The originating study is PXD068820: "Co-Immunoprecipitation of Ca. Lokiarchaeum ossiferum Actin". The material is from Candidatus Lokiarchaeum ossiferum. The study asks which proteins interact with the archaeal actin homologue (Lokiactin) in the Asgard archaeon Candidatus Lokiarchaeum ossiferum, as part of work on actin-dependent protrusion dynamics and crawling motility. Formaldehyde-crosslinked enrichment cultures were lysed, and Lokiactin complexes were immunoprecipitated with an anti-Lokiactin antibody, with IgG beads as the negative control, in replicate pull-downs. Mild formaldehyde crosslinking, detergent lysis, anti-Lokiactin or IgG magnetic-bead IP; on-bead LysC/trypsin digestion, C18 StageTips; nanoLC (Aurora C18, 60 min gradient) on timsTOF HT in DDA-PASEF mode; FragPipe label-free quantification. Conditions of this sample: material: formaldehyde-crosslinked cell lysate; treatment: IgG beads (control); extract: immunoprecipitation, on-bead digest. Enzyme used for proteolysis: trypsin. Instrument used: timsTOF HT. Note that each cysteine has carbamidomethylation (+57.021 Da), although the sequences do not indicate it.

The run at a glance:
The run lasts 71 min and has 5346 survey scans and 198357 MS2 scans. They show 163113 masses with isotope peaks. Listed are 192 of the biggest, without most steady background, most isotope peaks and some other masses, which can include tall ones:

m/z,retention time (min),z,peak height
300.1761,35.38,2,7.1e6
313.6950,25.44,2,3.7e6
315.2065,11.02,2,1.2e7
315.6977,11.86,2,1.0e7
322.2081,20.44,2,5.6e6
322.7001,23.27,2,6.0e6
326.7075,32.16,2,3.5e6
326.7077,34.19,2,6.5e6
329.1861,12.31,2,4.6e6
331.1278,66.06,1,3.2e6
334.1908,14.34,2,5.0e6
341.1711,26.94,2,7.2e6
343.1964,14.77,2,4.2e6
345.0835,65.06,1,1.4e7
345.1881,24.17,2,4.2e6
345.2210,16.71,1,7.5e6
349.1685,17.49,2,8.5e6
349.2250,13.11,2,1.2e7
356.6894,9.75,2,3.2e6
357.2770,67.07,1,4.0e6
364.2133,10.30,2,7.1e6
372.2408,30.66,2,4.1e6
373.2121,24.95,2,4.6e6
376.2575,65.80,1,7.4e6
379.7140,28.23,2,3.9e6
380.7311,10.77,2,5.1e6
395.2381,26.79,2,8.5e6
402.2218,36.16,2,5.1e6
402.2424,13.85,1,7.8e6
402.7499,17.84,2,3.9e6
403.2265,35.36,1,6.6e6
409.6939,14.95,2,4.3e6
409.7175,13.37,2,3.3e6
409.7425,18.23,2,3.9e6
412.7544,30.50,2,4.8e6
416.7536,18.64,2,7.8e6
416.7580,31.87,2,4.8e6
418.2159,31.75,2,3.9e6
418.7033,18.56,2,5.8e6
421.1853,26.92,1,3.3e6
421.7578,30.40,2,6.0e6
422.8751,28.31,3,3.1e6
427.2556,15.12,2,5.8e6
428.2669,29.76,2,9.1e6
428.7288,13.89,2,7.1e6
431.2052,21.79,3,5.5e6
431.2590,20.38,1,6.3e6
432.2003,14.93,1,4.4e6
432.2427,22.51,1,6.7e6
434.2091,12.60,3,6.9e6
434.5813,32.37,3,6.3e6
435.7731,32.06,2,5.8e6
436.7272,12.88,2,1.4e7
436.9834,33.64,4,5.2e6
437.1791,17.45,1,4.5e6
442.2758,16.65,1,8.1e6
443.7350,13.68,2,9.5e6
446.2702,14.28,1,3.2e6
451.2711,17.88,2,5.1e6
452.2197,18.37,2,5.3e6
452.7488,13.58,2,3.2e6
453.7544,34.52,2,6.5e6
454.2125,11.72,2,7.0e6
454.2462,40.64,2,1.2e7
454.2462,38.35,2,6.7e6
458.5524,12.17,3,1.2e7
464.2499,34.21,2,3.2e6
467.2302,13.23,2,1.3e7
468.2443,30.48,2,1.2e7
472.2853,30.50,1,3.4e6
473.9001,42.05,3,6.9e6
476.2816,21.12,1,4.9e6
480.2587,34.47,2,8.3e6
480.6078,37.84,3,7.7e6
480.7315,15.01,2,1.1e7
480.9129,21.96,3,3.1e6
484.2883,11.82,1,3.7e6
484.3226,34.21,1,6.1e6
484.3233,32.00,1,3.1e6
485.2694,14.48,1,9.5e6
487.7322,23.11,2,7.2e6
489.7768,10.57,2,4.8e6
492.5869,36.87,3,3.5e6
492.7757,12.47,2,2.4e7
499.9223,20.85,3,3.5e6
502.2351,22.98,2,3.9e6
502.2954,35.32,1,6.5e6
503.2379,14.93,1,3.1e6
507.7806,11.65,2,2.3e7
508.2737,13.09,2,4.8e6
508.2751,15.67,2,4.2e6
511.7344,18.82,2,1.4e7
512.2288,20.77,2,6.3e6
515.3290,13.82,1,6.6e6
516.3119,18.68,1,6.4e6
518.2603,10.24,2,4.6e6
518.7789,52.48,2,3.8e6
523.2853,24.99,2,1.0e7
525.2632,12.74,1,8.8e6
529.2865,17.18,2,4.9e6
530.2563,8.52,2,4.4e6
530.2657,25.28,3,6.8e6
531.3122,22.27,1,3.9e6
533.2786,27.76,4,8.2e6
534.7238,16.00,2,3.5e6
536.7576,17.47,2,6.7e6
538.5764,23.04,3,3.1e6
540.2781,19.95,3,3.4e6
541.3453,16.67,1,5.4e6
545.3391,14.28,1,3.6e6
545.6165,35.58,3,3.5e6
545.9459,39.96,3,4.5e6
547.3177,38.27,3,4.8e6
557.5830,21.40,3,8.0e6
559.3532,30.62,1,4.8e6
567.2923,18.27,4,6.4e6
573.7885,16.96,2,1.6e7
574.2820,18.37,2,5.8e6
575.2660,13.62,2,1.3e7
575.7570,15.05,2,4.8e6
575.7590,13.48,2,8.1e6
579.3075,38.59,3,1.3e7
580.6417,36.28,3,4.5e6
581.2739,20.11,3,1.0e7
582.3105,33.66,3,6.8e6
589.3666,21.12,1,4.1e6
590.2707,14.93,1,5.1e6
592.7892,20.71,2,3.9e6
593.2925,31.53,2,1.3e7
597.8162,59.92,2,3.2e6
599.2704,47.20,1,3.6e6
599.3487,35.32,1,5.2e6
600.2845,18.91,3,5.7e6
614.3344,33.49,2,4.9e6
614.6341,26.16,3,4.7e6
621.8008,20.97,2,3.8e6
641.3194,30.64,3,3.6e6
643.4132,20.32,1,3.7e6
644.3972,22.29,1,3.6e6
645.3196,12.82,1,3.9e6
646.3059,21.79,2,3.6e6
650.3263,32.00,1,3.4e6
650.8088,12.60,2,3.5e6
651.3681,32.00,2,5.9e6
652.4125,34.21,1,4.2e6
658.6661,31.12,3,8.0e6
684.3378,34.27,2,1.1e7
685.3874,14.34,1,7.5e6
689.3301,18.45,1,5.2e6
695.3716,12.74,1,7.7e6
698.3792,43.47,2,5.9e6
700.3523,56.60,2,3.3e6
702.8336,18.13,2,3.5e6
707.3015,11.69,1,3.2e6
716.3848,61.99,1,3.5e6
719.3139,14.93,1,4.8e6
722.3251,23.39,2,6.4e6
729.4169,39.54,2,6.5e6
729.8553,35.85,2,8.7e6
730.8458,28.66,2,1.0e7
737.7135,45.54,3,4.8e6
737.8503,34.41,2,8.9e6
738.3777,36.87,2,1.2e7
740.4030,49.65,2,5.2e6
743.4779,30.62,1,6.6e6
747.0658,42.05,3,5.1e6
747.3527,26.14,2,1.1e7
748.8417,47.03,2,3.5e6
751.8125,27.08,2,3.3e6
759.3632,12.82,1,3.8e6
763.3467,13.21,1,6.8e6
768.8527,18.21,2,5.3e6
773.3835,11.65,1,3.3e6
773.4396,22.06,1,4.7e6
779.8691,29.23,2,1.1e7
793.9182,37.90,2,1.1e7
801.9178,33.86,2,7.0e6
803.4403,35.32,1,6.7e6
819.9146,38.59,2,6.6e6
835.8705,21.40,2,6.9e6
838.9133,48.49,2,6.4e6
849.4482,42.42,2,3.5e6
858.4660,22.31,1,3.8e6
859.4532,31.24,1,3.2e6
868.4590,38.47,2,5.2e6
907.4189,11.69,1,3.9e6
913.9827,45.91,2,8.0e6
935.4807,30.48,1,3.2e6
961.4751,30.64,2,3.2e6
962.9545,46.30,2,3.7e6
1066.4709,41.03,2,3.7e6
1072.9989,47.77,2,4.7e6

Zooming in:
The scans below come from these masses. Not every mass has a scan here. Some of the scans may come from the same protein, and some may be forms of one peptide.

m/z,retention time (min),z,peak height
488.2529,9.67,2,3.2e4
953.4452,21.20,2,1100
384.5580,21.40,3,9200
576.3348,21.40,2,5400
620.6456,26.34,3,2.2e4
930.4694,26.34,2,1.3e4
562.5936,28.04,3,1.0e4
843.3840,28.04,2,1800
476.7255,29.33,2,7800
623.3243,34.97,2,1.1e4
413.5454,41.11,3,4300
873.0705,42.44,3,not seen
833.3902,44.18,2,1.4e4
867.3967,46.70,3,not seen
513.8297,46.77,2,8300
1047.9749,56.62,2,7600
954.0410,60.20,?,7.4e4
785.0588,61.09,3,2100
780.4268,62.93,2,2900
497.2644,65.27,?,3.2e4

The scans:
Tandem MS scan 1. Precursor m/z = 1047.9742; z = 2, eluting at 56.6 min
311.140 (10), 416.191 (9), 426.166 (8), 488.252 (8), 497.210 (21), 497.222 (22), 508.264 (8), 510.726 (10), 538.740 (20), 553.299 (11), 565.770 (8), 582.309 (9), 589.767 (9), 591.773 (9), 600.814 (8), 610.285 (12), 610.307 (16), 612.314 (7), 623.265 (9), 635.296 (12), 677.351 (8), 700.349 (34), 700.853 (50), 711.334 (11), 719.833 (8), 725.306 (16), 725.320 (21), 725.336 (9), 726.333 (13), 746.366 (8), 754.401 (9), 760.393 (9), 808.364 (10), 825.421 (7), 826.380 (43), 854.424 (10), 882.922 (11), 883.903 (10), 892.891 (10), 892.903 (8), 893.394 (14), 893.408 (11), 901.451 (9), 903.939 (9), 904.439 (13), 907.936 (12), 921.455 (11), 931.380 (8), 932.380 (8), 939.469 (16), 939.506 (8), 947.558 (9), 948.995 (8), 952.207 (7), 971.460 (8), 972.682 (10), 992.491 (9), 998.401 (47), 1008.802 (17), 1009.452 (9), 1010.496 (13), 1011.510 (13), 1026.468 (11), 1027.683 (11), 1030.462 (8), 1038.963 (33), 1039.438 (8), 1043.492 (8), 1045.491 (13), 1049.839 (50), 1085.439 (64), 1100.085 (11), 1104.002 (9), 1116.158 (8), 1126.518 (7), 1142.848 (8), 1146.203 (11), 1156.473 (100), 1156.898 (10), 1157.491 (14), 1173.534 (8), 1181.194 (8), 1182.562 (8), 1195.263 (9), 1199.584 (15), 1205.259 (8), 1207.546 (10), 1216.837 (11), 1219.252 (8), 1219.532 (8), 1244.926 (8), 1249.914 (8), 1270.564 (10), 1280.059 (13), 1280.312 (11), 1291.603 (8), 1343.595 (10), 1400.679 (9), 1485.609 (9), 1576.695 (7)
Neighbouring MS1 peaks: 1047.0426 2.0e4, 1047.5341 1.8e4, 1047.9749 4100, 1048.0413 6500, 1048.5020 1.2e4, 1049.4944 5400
Best hit: YFWIDTLASGDTDQDGYK - 0.99
Annotated peaks:
- b2, 311.140
- b3, 497.222
- a4, 582.309
- y5, 610.285
- b4, 610.307
- y6, 725.306
- b5, 725.336
- b6-H2O, 808.364
- b6, 826.380
- y16-H2O++, 883.903
- y16++, 892.903
- y16++ isotope, 893.408
- b7-H2O, 921.455
- b7, 939.469
- b8-H2O, 992.491
- y9, 998.401
- b8, 1010.496
- prec-H2O++, 1038.963
- prec-NH3++, 1039.438
- y10, 1085.439
- y11, 1156.473
- y14, 1485.609

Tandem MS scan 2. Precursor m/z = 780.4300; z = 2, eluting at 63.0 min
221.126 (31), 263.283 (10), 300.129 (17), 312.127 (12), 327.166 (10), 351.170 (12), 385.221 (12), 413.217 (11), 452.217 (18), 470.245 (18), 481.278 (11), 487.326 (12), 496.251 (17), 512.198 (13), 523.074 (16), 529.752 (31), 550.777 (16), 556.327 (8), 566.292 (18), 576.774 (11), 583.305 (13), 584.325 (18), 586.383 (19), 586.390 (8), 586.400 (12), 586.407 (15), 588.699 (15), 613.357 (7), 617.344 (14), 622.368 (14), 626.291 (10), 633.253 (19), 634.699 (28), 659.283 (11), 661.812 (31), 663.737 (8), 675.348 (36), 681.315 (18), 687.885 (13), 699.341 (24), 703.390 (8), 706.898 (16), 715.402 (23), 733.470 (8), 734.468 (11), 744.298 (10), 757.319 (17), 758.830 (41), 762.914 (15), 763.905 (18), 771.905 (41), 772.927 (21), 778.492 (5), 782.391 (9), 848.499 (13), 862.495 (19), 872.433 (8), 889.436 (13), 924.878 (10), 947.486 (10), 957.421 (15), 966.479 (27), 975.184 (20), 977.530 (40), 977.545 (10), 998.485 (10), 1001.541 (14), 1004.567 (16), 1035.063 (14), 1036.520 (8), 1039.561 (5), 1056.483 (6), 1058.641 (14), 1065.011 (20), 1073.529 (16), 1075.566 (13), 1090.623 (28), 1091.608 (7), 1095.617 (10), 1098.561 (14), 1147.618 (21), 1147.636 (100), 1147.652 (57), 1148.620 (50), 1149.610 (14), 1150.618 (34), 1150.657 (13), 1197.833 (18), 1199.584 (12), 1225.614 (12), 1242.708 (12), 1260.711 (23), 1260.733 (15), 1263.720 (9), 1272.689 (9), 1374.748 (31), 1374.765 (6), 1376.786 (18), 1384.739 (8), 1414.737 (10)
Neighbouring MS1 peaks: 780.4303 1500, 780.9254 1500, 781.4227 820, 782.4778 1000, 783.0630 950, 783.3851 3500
Best hit: NANIGIDEFVNILK - 0.99
Annotated peaks:
- b3, 300.129
- a4, 385.221
- b4, 413.217
- b5-H2O, 452.217
- b5, 470.245
- y4, 487.326
- b6-NH3, 566.292
- y5, 586.390
- b7-NH3, 681.315
- y12++, 687.885
- y6, 733.470
- prec-NH3++, 771.905
- y7, 862.495
- b9-NH3, 957.421
- y8, 977.530
- b10-NH3, 1056.483
- b10, 1073.529
- y9, 1090.623
- y10, 1147.636
- y11-H2O, 1242.708
- y11, 1260.711
- y12, 1374.765

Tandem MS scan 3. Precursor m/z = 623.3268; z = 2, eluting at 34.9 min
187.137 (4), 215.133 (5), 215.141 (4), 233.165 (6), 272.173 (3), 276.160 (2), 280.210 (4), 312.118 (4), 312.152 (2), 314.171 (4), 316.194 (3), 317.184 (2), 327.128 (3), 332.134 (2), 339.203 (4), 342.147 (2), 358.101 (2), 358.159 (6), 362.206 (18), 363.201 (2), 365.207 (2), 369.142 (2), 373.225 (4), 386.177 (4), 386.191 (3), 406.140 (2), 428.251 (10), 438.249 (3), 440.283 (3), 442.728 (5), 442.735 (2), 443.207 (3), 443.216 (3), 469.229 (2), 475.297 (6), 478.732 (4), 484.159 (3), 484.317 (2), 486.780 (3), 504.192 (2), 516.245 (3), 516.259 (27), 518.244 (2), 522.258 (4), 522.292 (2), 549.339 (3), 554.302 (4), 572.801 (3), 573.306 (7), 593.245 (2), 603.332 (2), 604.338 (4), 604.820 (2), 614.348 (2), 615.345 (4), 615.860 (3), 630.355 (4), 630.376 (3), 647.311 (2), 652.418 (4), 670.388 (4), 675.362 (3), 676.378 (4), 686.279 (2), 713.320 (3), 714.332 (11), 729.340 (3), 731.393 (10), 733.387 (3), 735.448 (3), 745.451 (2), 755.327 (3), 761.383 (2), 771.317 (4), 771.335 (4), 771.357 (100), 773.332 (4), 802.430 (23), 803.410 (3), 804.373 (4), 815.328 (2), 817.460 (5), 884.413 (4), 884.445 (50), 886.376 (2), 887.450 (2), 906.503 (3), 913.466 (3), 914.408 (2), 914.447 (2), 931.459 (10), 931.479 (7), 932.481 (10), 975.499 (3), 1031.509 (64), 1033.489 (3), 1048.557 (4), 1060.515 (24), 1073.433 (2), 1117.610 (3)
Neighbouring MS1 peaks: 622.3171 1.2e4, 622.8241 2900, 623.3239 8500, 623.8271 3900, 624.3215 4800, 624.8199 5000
Best hit: TIFIGCEHIR - 0.99
Annotated peaks:
- b2, 215.141
- b3, 362.206
- y6++, 386.177
- y7++, 442.728
- b4, 475.297
- int GCEH, 484.159
- y8++, 516.259
- y4, 554.302
- y9++, 572.801
- y5, 714.332
- y6, 771.357
- y7, 884.445
- y8, 1031.509

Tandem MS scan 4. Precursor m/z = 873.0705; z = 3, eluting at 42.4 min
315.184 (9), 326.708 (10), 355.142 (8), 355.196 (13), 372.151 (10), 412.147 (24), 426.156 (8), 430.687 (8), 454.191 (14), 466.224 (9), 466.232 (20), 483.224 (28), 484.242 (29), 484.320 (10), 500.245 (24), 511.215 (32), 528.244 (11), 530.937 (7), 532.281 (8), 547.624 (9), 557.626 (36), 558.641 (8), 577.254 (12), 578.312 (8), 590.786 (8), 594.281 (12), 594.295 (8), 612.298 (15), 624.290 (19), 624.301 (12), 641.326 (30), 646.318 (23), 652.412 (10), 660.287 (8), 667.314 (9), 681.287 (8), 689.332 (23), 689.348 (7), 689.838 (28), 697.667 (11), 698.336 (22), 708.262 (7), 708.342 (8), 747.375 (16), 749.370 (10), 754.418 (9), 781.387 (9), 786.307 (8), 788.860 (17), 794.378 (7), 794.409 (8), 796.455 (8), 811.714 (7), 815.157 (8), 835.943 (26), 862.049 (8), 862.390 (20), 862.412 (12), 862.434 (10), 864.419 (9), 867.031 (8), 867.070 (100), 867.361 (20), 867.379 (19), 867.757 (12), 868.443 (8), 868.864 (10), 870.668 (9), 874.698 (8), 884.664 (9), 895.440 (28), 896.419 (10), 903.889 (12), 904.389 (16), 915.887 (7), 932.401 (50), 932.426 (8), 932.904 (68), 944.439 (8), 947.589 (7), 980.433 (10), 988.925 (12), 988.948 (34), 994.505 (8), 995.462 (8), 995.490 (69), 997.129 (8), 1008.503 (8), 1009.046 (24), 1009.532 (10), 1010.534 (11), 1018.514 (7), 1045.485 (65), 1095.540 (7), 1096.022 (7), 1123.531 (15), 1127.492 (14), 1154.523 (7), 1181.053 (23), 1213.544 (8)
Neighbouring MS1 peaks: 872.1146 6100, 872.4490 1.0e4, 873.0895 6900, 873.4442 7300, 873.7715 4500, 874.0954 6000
Best hit: QGADGVIIGACHLGDCHYVEGNFK - 0.90
Annotated peaks:
- b4, 372.151
- b5-NH3, 412.147
- int GACH, 426.156
- a6, 500.245
- b6-NH3, 511.215
- b6, 528.244
- y9++, 577.254
- y5, 594.295
- b7-NH3, 624.301
- b7, 641.326
- b8, 754.418
- b9-NH3, 794.409
- prec-H2O+++, 867.070
- prec-NH3+++, 867.379
- y15++, 903.889
- y15++ isotope, 904.389
- y16++, 932.401
- y16++ isotope, 932.904
- y17-NH3++, 980.433
- y17++, 988.948
- y18++, 1045.485
- y20++, 1123.531
- y21++, 1181.053

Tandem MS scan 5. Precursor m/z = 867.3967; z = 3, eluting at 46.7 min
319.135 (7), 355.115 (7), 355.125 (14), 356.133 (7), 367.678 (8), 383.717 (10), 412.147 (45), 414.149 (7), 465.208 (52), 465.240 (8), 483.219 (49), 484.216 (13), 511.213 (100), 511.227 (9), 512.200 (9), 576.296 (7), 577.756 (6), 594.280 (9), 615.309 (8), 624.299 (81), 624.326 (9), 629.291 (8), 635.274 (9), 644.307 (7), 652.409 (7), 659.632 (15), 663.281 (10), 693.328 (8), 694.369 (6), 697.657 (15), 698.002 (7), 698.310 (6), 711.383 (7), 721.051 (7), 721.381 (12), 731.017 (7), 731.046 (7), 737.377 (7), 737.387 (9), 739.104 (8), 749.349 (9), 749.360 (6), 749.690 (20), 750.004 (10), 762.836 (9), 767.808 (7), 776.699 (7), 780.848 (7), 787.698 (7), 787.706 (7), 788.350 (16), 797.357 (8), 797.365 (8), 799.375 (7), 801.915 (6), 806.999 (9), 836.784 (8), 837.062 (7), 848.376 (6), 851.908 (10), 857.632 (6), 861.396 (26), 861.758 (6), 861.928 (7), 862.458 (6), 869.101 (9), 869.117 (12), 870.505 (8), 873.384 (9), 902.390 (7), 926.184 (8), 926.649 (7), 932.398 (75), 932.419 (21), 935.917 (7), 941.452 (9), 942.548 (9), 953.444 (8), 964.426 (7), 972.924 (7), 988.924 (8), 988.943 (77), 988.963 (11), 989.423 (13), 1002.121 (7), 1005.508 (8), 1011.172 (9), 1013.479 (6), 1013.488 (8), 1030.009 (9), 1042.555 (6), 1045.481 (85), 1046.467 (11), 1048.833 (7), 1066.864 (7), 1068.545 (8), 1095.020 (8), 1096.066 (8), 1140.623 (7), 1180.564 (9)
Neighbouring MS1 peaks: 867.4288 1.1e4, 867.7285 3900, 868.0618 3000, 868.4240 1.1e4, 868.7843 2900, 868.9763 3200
Compared with scan 4, this peptide measures about 17.02 Da lighter. The peaks in common include that scan's y16++, y17++ and y18++. Shifted by that mass: that scan's b4 to 355.125, b6 to 511.213, b7 to 624.299, b8 to 737.387.
Best hit: (pyro)-QGADGVIIGACHLGDCHYVEGNFK - 0.90
Annotated peaks:
- b4, 355.125
- b5, 412.147
- y4, 465.240
- a6, 483.219
- b6, 511.213
- y5, 594.280
- b7, 624.299
- y11++, 663.281
- b8, 737.387
- y21+++, 787.698
- y13++, 788.350
- prec-H2O+++, 861.396
- y16++, 932.398
- y17++, 988.943
- y18++, 1045.481
- y19++, 1095.020

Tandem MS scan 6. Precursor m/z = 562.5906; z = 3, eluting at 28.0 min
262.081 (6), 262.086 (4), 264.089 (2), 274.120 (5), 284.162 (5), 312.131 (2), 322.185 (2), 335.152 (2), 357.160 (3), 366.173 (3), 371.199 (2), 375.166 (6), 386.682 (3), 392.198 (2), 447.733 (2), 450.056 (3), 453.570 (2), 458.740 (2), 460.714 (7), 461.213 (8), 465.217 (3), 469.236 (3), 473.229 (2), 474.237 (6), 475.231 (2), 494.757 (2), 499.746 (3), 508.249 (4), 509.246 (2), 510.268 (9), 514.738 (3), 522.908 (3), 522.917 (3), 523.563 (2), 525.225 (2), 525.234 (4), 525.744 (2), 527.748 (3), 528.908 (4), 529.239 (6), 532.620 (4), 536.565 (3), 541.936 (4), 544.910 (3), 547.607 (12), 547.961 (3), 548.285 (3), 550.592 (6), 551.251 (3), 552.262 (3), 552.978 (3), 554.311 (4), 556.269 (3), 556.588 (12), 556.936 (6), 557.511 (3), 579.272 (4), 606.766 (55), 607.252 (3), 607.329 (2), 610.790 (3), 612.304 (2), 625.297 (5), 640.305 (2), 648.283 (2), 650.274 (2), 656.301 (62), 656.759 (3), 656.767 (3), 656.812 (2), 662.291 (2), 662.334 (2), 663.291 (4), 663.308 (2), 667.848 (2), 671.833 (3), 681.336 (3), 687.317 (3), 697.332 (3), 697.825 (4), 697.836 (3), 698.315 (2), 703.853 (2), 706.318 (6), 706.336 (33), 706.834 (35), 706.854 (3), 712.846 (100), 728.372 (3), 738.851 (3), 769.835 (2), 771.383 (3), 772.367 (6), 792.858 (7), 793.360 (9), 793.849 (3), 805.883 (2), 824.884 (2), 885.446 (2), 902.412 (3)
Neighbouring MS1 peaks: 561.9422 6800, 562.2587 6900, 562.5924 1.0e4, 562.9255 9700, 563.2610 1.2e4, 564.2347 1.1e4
Best hit: TCLVYENRPMSCR - 0.99
Annotated peaks:
- b2, 262.086
- int CL, 274.120
- y2, 335.152
- b3-H2O, 357.160
- b3, 375.166
- y7++, 460.714
- y7++ isotope, 461.213
- b4, 474.237
- y8++, 525.234
- y12+++, 528.908
- y12+++ isotope, 529.239
- prec-H2O+++, 556.588
- y9++, 606.766
- y5, 650.274
- y10++, 656.301
- y11++, 712.846
- y12++, 792.858
- y12++ isotope, 793.360
- y7-H2O, 902.412

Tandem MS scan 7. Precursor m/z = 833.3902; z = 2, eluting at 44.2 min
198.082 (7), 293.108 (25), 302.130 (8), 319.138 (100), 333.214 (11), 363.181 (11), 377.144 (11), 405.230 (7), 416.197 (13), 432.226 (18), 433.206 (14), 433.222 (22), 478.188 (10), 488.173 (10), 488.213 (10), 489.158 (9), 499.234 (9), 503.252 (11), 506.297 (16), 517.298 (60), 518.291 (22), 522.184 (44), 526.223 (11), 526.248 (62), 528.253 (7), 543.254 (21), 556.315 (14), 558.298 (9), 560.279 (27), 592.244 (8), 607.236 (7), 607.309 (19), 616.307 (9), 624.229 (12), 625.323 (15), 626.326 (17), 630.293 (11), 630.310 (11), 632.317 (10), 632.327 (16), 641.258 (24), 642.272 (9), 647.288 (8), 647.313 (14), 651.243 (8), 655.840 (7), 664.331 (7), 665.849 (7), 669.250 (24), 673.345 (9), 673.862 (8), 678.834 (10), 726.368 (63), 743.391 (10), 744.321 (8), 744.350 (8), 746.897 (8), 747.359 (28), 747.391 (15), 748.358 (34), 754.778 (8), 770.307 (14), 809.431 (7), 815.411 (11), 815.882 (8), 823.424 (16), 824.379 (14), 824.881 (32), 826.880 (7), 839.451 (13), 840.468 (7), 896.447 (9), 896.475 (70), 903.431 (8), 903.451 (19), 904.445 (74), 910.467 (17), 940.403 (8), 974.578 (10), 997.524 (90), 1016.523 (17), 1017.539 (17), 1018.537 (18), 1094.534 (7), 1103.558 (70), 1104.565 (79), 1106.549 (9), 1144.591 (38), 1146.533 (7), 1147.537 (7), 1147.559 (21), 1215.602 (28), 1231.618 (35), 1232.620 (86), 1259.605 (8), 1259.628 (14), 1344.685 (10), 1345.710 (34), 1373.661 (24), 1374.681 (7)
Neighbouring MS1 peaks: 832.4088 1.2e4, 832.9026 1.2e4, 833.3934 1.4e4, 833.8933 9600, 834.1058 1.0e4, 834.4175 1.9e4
Best hit: YENDFTGLTVYDTK - 0.99
Annotated peaks:
- b2, 293.108
- y3, 363.181
- int NDF, 377.144
- b4, 522.184
- y4, 526.248
- y5-H2O, 607.309
- y5, 625.323
- y11++, 630.310
- a5, 641.258
- b5-H2O, 651.243
- b5, 669.250
- y6, 726.368
- b6, 770.307
- prec-H2O++, 824.379
- prec-NH3++, 824.881
- y7, 839.451
- y8, 896.475
- b8, 940.403
- y9, 997.524
- y10, 1144.591
- y11, 1259.605
- y12, 1373.661

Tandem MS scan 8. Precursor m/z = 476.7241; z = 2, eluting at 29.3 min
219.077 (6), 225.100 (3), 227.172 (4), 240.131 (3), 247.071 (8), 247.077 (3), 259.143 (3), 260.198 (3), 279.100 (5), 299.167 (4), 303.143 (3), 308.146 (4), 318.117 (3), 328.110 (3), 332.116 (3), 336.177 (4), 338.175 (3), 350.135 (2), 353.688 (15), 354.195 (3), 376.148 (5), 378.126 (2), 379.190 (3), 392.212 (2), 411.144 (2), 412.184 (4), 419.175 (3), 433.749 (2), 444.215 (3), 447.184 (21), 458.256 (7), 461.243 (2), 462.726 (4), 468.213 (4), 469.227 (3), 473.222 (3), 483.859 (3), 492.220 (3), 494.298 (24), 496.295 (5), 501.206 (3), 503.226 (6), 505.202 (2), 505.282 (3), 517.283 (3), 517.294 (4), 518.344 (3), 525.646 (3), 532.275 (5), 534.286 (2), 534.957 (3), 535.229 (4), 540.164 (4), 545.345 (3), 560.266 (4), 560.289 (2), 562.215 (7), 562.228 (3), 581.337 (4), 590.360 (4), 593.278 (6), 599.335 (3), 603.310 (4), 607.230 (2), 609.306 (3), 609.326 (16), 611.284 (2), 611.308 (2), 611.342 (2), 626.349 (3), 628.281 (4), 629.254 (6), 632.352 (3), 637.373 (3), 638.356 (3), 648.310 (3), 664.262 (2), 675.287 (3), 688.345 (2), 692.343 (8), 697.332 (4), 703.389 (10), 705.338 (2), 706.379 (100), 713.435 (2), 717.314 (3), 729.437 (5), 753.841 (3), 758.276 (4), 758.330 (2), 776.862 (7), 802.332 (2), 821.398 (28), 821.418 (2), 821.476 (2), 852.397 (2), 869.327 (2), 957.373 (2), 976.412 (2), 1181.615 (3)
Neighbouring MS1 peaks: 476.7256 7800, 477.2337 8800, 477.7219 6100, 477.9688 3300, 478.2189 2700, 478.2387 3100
Best hit: MDPDYALK - 0.95
Annotated peaks:
- a2, 219.077
- b2, 247.077
- y2, 260.198
- int DYA, 350.135
- y6++, 353.688
- int PDY, 376.148
- prec-NH3++, 468.213
- y4, 494.298
- y5, 609.326
- y6, 706.379
- y7, 821.398

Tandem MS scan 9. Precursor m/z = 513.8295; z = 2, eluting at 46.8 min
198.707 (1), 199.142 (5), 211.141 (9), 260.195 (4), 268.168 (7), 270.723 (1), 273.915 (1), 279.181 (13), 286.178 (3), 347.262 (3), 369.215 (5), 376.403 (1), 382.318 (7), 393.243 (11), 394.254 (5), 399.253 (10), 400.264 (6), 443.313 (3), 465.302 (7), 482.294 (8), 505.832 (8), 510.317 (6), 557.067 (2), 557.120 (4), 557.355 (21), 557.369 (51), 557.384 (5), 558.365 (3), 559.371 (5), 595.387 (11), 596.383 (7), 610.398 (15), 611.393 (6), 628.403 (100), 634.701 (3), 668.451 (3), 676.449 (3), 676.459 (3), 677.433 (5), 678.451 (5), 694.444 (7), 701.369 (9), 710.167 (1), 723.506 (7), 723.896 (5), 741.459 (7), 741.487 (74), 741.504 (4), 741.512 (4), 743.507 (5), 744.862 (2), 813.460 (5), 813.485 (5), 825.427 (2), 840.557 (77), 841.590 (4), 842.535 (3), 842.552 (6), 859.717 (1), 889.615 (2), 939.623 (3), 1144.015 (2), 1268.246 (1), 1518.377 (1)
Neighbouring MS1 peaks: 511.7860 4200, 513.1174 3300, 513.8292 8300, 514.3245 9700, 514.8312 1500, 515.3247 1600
Best hit: SVVLAPISLK - 0.99
Annotated peaks:
- int VV, 199.142
- y2, 260.195
- b3-H2O, 268.168
- b3, 286.178
- int APIS, 369.215
- b4, 399.253
- y5, 557.369
- y6-H2O, 610.398
- y6, 628.403
- y7, 741.487
- y8, 840.557
- y9, 939.623

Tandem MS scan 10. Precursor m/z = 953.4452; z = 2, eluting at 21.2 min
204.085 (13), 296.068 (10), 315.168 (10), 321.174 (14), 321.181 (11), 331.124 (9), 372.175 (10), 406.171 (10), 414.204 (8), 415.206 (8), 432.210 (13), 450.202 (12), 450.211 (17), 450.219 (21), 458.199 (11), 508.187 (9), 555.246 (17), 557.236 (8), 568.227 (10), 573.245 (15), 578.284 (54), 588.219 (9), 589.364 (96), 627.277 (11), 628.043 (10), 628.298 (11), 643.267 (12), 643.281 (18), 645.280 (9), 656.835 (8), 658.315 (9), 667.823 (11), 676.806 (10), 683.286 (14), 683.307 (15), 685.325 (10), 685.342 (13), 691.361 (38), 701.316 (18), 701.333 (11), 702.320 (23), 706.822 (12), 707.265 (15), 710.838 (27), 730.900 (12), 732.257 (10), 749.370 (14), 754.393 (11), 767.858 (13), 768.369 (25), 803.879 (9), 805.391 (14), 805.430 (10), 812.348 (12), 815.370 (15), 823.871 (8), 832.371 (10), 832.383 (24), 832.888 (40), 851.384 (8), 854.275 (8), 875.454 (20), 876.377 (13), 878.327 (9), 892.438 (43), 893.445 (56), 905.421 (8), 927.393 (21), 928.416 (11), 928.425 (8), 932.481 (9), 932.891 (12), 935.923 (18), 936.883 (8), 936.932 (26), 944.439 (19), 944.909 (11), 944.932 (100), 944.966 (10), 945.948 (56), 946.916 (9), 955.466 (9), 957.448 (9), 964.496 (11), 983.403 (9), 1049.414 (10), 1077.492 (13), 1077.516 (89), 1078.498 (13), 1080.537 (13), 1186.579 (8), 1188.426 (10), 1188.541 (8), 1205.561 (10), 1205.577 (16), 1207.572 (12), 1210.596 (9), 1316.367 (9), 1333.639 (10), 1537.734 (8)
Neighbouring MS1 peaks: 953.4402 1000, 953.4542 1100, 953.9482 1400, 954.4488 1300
Best hit: ELENSQQNASNLQESSK - 0.99
Annotated peaks:
- int SNL, 315.168
- y3, 321.174
- int ENS, 331.124
- b3, 372.175
- y4-H2O, 432.210
- y4, 450.219
- int NSQQ, 458.199
- b5-H2O, 555.246
- b5, 573.245
- y5, 578.284
- y12-H2O++, 658.315
- b6-H2O, 683.307
- y6, 691.361
- b6, 701.316
- y13-NH3++, 702.320
- y13++, 710.838
- y14++, 767.858
- y7, 805.391
- b7-NH3, 812.348
- y15-NH3++, 823.871
- y15++, 832.383
- y15++ isotope, 832.888
- y8, 892.438
- prec-H2O++, 944.439
- prec-NH3++, 944.932
- y10, 1077.516
- y11-NH3, 1188.541
- y11, 1205.577
- y12, 1333.639

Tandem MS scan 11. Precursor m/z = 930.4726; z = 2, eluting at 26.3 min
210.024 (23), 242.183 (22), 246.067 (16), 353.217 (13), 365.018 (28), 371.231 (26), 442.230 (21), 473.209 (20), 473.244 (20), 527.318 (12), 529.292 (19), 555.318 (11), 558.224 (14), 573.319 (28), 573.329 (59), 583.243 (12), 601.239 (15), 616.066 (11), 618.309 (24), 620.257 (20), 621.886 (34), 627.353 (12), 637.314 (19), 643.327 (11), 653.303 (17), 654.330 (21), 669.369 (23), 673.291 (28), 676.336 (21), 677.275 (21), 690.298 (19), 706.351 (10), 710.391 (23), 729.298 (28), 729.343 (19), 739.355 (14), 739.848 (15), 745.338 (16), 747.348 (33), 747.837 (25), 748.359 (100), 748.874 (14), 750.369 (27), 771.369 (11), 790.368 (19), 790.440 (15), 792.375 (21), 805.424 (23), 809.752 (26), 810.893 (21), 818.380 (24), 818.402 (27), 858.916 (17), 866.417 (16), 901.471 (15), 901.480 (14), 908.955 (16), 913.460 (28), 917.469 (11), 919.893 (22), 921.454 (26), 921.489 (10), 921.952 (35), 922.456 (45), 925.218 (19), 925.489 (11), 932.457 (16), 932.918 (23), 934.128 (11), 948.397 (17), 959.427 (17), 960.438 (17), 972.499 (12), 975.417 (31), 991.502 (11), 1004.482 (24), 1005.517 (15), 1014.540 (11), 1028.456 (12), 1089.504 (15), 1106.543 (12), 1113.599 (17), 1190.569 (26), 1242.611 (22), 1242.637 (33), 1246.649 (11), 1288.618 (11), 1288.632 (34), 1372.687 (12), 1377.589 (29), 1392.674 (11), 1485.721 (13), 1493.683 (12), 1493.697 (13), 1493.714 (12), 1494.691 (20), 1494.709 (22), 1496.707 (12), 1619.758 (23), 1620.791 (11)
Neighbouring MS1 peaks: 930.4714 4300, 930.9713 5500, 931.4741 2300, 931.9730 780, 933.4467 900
Best hit: KIETTPTEAAAEENVEK - 0.99
Annotated peaks:
- b2, 242.183
- b3-H2O, 353.217
- b3, 371.231
- b8-NH3++, 442.230
- b5-H2O, 555.318
- b5, 573.319
- y5, 618.309
- y6-H2O, 729.343
- y6, 747.348
- y7, 818.380
- y16++, 866.417
- prec-H2O++, 921.454
- prec-NH3++, 921.952
- prec-NH3++ isotope, 922.456
- y10, 1089.504
- b11, 1113.599
- y11, 1190.569
- b12, 1242.611
- b14, 1485.721

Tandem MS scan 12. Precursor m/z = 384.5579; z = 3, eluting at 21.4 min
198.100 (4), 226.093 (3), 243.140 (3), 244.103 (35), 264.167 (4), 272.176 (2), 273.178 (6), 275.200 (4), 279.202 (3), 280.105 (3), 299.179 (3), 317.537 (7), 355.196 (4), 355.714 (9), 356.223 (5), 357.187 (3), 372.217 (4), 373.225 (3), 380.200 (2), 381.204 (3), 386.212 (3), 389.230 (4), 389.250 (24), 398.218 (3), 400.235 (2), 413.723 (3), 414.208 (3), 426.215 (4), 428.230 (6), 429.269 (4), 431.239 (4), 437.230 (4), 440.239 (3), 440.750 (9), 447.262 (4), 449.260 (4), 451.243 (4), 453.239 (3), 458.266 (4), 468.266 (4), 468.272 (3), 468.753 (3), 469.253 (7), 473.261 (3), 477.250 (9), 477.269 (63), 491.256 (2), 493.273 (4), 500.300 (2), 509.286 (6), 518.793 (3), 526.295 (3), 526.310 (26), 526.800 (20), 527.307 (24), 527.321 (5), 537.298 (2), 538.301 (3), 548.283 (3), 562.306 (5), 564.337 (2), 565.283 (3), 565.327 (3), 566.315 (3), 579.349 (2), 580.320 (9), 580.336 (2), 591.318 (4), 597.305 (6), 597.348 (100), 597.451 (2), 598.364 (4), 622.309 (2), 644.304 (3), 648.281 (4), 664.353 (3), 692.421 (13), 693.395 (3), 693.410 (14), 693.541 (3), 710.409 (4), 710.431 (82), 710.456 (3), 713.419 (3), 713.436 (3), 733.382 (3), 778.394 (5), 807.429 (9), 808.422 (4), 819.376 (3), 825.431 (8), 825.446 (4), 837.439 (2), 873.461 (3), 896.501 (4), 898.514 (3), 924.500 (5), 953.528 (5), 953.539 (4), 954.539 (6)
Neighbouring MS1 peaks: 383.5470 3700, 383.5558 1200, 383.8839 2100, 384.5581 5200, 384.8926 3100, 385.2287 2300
Best hit: VVGWIAHNKK - 0.99
Annotated peaks:
- y5++, 299.179
- y6++, 355.714
- y3-NH3, 372.217
- y3, 389.250
- int GWIA, 428.230
- y7-NH3++, 440.239
- int AHNK, 451.243
- y8-NH3++, 468.753
- y8++, 477.269
- y4-NH3, 509.286
- y4, 526.310
- y9++, 526.800
- y9++ isotope, 527.307
- y5-NH3, 580.320
- y5, 597.348
- y6-NH3, 693.410
- y6, 710.431
- y7, 896.501
- y8, 953.528

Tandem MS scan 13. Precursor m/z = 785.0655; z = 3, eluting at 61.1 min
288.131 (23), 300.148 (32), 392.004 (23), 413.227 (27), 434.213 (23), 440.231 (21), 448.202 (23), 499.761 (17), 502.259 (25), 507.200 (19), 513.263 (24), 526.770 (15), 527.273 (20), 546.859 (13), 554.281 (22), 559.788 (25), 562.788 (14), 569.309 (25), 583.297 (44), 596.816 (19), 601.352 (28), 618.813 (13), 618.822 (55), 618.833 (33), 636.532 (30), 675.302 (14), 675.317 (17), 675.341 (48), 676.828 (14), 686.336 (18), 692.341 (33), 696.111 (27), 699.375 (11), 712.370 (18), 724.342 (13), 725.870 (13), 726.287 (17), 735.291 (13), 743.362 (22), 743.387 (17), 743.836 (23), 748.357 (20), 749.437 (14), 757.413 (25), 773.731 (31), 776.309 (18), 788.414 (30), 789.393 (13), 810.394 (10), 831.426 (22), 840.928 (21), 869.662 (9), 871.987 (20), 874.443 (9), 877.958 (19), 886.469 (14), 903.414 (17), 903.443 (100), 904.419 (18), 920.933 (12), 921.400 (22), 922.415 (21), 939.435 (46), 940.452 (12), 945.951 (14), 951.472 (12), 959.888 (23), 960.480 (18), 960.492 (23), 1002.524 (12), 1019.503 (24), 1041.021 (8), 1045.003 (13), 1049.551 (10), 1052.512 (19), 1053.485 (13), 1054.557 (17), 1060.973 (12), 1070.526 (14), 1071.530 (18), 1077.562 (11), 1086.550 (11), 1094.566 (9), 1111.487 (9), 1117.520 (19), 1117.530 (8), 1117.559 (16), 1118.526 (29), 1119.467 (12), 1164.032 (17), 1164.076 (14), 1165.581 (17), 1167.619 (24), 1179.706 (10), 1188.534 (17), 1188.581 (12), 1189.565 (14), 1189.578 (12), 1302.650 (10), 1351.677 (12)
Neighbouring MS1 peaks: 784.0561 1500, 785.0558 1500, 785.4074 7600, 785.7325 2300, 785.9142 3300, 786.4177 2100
Best hit: TIWDHATNLLADVDLDQDGLK - 0.90
Annotated peaks:
- b9++, 526.770
- b10++, 583.297
- b11++, 618.822
- y6, 675.341
- y13-NH3++, 699.375
- b6, 724.342
- b13++, 725.870
- y7, 788.414
- b15-NH3++, 831.426
- y8, 903.443
- b8-NH3, 922.415
- b8, 939.435
- y9, 1002.524
- b9, 1052.512
- y10, 1117.530
- y20-H2O++, 1117.559
- b10, 1165.581
- y11, 1188.581
- y11 isotope, 1189.578
- b12, 1351.677

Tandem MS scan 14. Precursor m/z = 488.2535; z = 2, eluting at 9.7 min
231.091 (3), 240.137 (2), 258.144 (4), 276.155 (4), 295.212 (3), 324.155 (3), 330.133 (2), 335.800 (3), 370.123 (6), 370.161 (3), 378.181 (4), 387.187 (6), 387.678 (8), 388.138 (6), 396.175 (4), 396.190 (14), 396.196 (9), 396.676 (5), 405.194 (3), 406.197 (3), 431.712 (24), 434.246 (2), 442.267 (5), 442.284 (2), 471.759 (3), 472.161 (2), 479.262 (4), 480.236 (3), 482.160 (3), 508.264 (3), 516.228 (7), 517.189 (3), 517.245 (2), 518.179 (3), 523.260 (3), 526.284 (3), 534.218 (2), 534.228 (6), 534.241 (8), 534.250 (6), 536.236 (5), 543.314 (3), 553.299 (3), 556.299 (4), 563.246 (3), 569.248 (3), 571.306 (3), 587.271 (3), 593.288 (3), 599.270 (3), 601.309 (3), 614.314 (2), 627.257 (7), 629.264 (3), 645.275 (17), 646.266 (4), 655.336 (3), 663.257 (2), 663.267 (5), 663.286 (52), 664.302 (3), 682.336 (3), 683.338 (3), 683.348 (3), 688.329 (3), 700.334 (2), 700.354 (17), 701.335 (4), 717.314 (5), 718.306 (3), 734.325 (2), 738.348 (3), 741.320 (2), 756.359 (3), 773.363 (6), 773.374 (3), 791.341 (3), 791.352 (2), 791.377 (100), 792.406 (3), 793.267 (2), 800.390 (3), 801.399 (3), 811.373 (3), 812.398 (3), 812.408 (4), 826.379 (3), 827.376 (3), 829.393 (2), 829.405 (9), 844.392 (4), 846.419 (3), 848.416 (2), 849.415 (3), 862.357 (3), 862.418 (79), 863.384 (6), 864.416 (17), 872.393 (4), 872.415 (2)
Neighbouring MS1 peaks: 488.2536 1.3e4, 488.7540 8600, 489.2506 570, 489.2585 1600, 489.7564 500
Best hit: LAKEEEEK - 0.99
Annotated peaks:
- y2-H2O, 258.144
- y2, 276.155
- b3-H2O, 295.212
- int EEE-H2O, 370.123
- y3-H2O, 387.187
- y6-NH3++, 387.678
- int EEE, 388.138
- y6++, 396.190
- y3, 405.194
- b7-H2O++, 406.197
- y7++, 431.712
- b4, 442.267
- y4-H2O, 516.228
- y4, 534.241
- a5, 543.314
- b5-H2O, 553.299
- b5, 571.306
- y5-H2O, 645.275
- y5-NH3, 646.266
- y5, 663.286
- b6-H2O, 682.336
- b6, 700.354
- y6-H2O, 773.363
- y6, 791.377
- a7, 801.399
- b7-H2O, 811.373
- b7, 829.393
- y7-H2O, 844.392
- y7, 862.418

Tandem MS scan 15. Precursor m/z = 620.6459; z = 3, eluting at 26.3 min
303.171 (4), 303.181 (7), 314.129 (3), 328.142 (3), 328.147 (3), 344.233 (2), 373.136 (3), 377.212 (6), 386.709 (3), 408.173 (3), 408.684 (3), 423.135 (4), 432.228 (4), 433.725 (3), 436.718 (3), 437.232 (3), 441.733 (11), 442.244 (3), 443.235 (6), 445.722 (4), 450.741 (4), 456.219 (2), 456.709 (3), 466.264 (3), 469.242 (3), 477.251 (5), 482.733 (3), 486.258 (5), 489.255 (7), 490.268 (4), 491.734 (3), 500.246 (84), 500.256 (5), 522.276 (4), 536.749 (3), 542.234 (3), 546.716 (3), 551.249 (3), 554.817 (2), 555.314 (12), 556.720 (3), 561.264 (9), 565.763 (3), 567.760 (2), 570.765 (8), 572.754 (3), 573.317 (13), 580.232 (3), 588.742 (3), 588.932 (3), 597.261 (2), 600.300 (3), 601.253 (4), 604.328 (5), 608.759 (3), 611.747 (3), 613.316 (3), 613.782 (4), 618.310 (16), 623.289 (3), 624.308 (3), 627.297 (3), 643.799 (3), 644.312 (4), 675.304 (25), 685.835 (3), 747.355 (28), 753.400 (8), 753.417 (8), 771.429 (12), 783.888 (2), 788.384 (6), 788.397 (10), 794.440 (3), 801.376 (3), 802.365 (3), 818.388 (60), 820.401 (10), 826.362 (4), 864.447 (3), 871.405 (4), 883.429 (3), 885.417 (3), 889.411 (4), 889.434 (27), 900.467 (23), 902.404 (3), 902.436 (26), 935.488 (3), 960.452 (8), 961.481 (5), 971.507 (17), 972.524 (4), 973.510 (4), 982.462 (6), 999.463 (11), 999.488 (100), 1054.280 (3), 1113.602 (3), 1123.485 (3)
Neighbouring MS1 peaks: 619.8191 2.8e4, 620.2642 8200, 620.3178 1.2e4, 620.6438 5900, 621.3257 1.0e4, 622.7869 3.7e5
The same neutral mass as scan 11, at another charge and at about the same time. The peaks in common include that scan's b5, y5, y6 and y7.
Best hit: KIETTPTEAAAEENVEK - 0.90
Annotated peaks:
- int EEN, 373.136
- b7-H2O++, 377.212
- b8-H2O++, 441.733
- b8++, 450.741
- b9-H2O++, 477.251
- b9++, 486.258
- y10-NH3++, 536.749
- b5-H2O, 555.314
- b5, 573.317
- y5-H2O, 600.300
- y5, 618.310
- y12++, 644.312
- y13-H2O++, 685.835
- y6, 747.355
- b7-H2O, 753.417
- b7, 771.429
- b15-H2O++, 783.888
- y7-NH3, 801.376
- y7, 818.388
- y8-H2O, 871.405
- b8-NH3, 883.429
- y8, 889.434
- b8, 900.467
- y9, 960.452
- b9, 971.507

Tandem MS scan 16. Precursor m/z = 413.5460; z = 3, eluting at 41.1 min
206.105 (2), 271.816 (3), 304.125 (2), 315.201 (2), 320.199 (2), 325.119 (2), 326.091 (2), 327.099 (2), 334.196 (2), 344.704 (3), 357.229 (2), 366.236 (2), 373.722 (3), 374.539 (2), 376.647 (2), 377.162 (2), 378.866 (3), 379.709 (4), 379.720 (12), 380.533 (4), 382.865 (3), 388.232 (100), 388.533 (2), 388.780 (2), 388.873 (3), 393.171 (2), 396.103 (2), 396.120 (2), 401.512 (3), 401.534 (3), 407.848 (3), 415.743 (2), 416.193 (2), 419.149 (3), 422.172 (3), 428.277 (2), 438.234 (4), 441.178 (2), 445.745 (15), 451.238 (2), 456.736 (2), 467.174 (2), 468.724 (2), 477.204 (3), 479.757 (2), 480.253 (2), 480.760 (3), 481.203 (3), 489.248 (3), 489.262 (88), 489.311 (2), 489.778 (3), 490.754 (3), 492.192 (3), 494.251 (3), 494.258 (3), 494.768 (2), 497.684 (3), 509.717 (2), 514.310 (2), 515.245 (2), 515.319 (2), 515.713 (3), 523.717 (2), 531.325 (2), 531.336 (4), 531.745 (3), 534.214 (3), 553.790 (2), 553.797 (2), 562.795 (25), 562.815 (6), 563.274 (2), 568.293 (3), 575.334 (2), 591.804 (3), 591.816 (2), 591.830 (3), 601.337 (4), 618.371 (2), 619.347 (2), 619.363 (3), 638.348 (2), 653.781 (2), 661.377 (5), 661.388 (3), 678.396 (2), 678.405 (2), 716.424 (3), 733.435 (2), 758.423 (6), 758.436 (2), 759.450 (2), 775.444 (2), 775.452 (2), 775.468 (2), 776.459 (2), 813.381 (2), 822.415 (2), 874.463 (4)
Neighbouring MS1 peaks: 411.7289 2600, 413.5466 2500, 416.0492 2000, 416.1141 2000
Best hit: GGFSDPFSLRR - 0.99
Annotated peaks:
- y6-NH3++, 379.720
- y6++, 388.232
- y7++, 445.745
- y8-H2O++, 480.253
- y8++, 489.262
- y4-NH3, 514.310
- y4, 531.336
- y9-H2O++, 553.790
- y9++, 562.795
- y5-NH3, 661.377
- y5, 678.405
- y6-NH3, 758.436
- y6, 775.452

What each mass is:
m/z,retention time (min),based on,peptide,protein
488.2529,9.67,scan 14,LAKEEEEK,Methionine aminopeptidase (A0ABY6I018)
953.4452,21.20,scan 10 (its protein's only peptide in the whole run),ELENSQQNASNLQESSK,Uncharacterized protein (A0ABY6HLE5) (rests on one peptide)
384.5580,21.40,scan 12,VVGWIAHNKK,Methionine aminopeptidase (A0ABY6I018)
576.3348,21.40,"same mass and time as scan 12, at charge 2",VVGWIAHNKK,Methionine aminopeptidase (A0ABY6I018)
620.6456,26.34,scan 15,KIETTPTEAAAEENVEK,Methionine aminopeptidase (A0ABY6I018)
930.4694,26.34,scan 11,KIETTPTEAAAEENVEK,Methionine aminopeptidase (A0ABY6I018)
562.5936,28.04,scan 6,TCLVYENRPMSCR,YkgJ family cysteine cluster protein (A0ABY6HT71)
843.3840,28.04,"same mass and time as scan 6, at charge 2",TCLVYENRPMSCR,YkgJ family cysteine cluster protein (A0ABY6HT71)
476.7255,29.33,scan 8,MDPDYALK,F420-non-reducing hydrogenase vhc iron-sulfur subunit D (A0ABY6HQH3)
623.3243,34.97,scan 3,TIFIGCEHIR,rpl21e
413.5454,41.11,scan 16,GGFSDPFSLRR,VCBS repeat-containing protein (A0ABY6HWT4)
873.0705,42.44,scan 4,QGADGVIIGACHLGDCHYVEGNFK,F420-non-reducing hydrogenase vhc iron-sulfur subunit D (A0ABY6HQH3)
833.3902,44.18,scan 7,YENDFTGLTVYDTK,VCBS repeat-containing protein (A0ABY6HWT4)
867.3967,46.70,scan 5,(pyro)-QGADGVIIGACHLGDCHYVEGNFK,F420-non-reducing hydrogenase vhc iron-sulfur subunit D (A0ABY6HQH3)
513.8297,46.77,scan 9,SVVLAPISLK,VCP-like ATPase (A0ABY6HW16)
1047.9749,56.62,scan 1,YFWIDTLASGDTDQDGYK,VCBS repeat-containing protein (A0ABY6HWT4)
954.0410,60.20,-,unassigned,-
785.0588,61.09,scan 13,TIWDHATNLLADVDLDQDGLK,VCBS repeat-containing protein (A0ABY6HWT4)
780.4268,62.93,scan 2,NANIGIDEFVNILK,VCP-like ATPase (A0ABY6HW16)
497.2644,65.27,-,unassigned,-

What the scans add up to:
- Scans 1, 7, 13 and 16: 4 peptides of VCBS repeat-containing protein (NEF87_004126, A0ABY6HWT4). These scans cover residues 774-784, 1091-1111, 1228-1245 and 1770-1783 of its 2629 residues.
- Scans 2 and 9: 2 peptides of VCP-like ATPase (NEF87_004010, A0ABY6HW16). These scans cover residues 87-100 and 108-117 of its 746 residues.
- Scans 4, 5 and 8: 2 peptides of F420-non-reducing hydrogenase vhc iron-sulfur subunit D (NEF87_002029, A0ABY6HQH3). These scans cover residues 48-55 and 59-82 of its 150 residues.
- Scans 11, 12, 14 and 15: 3 peptides of Methionine aminopeptidase (NEF87_004454, A0ABY6I018). These scans cover residues 7-23, 31-38 and 267-276 of its 337 residues.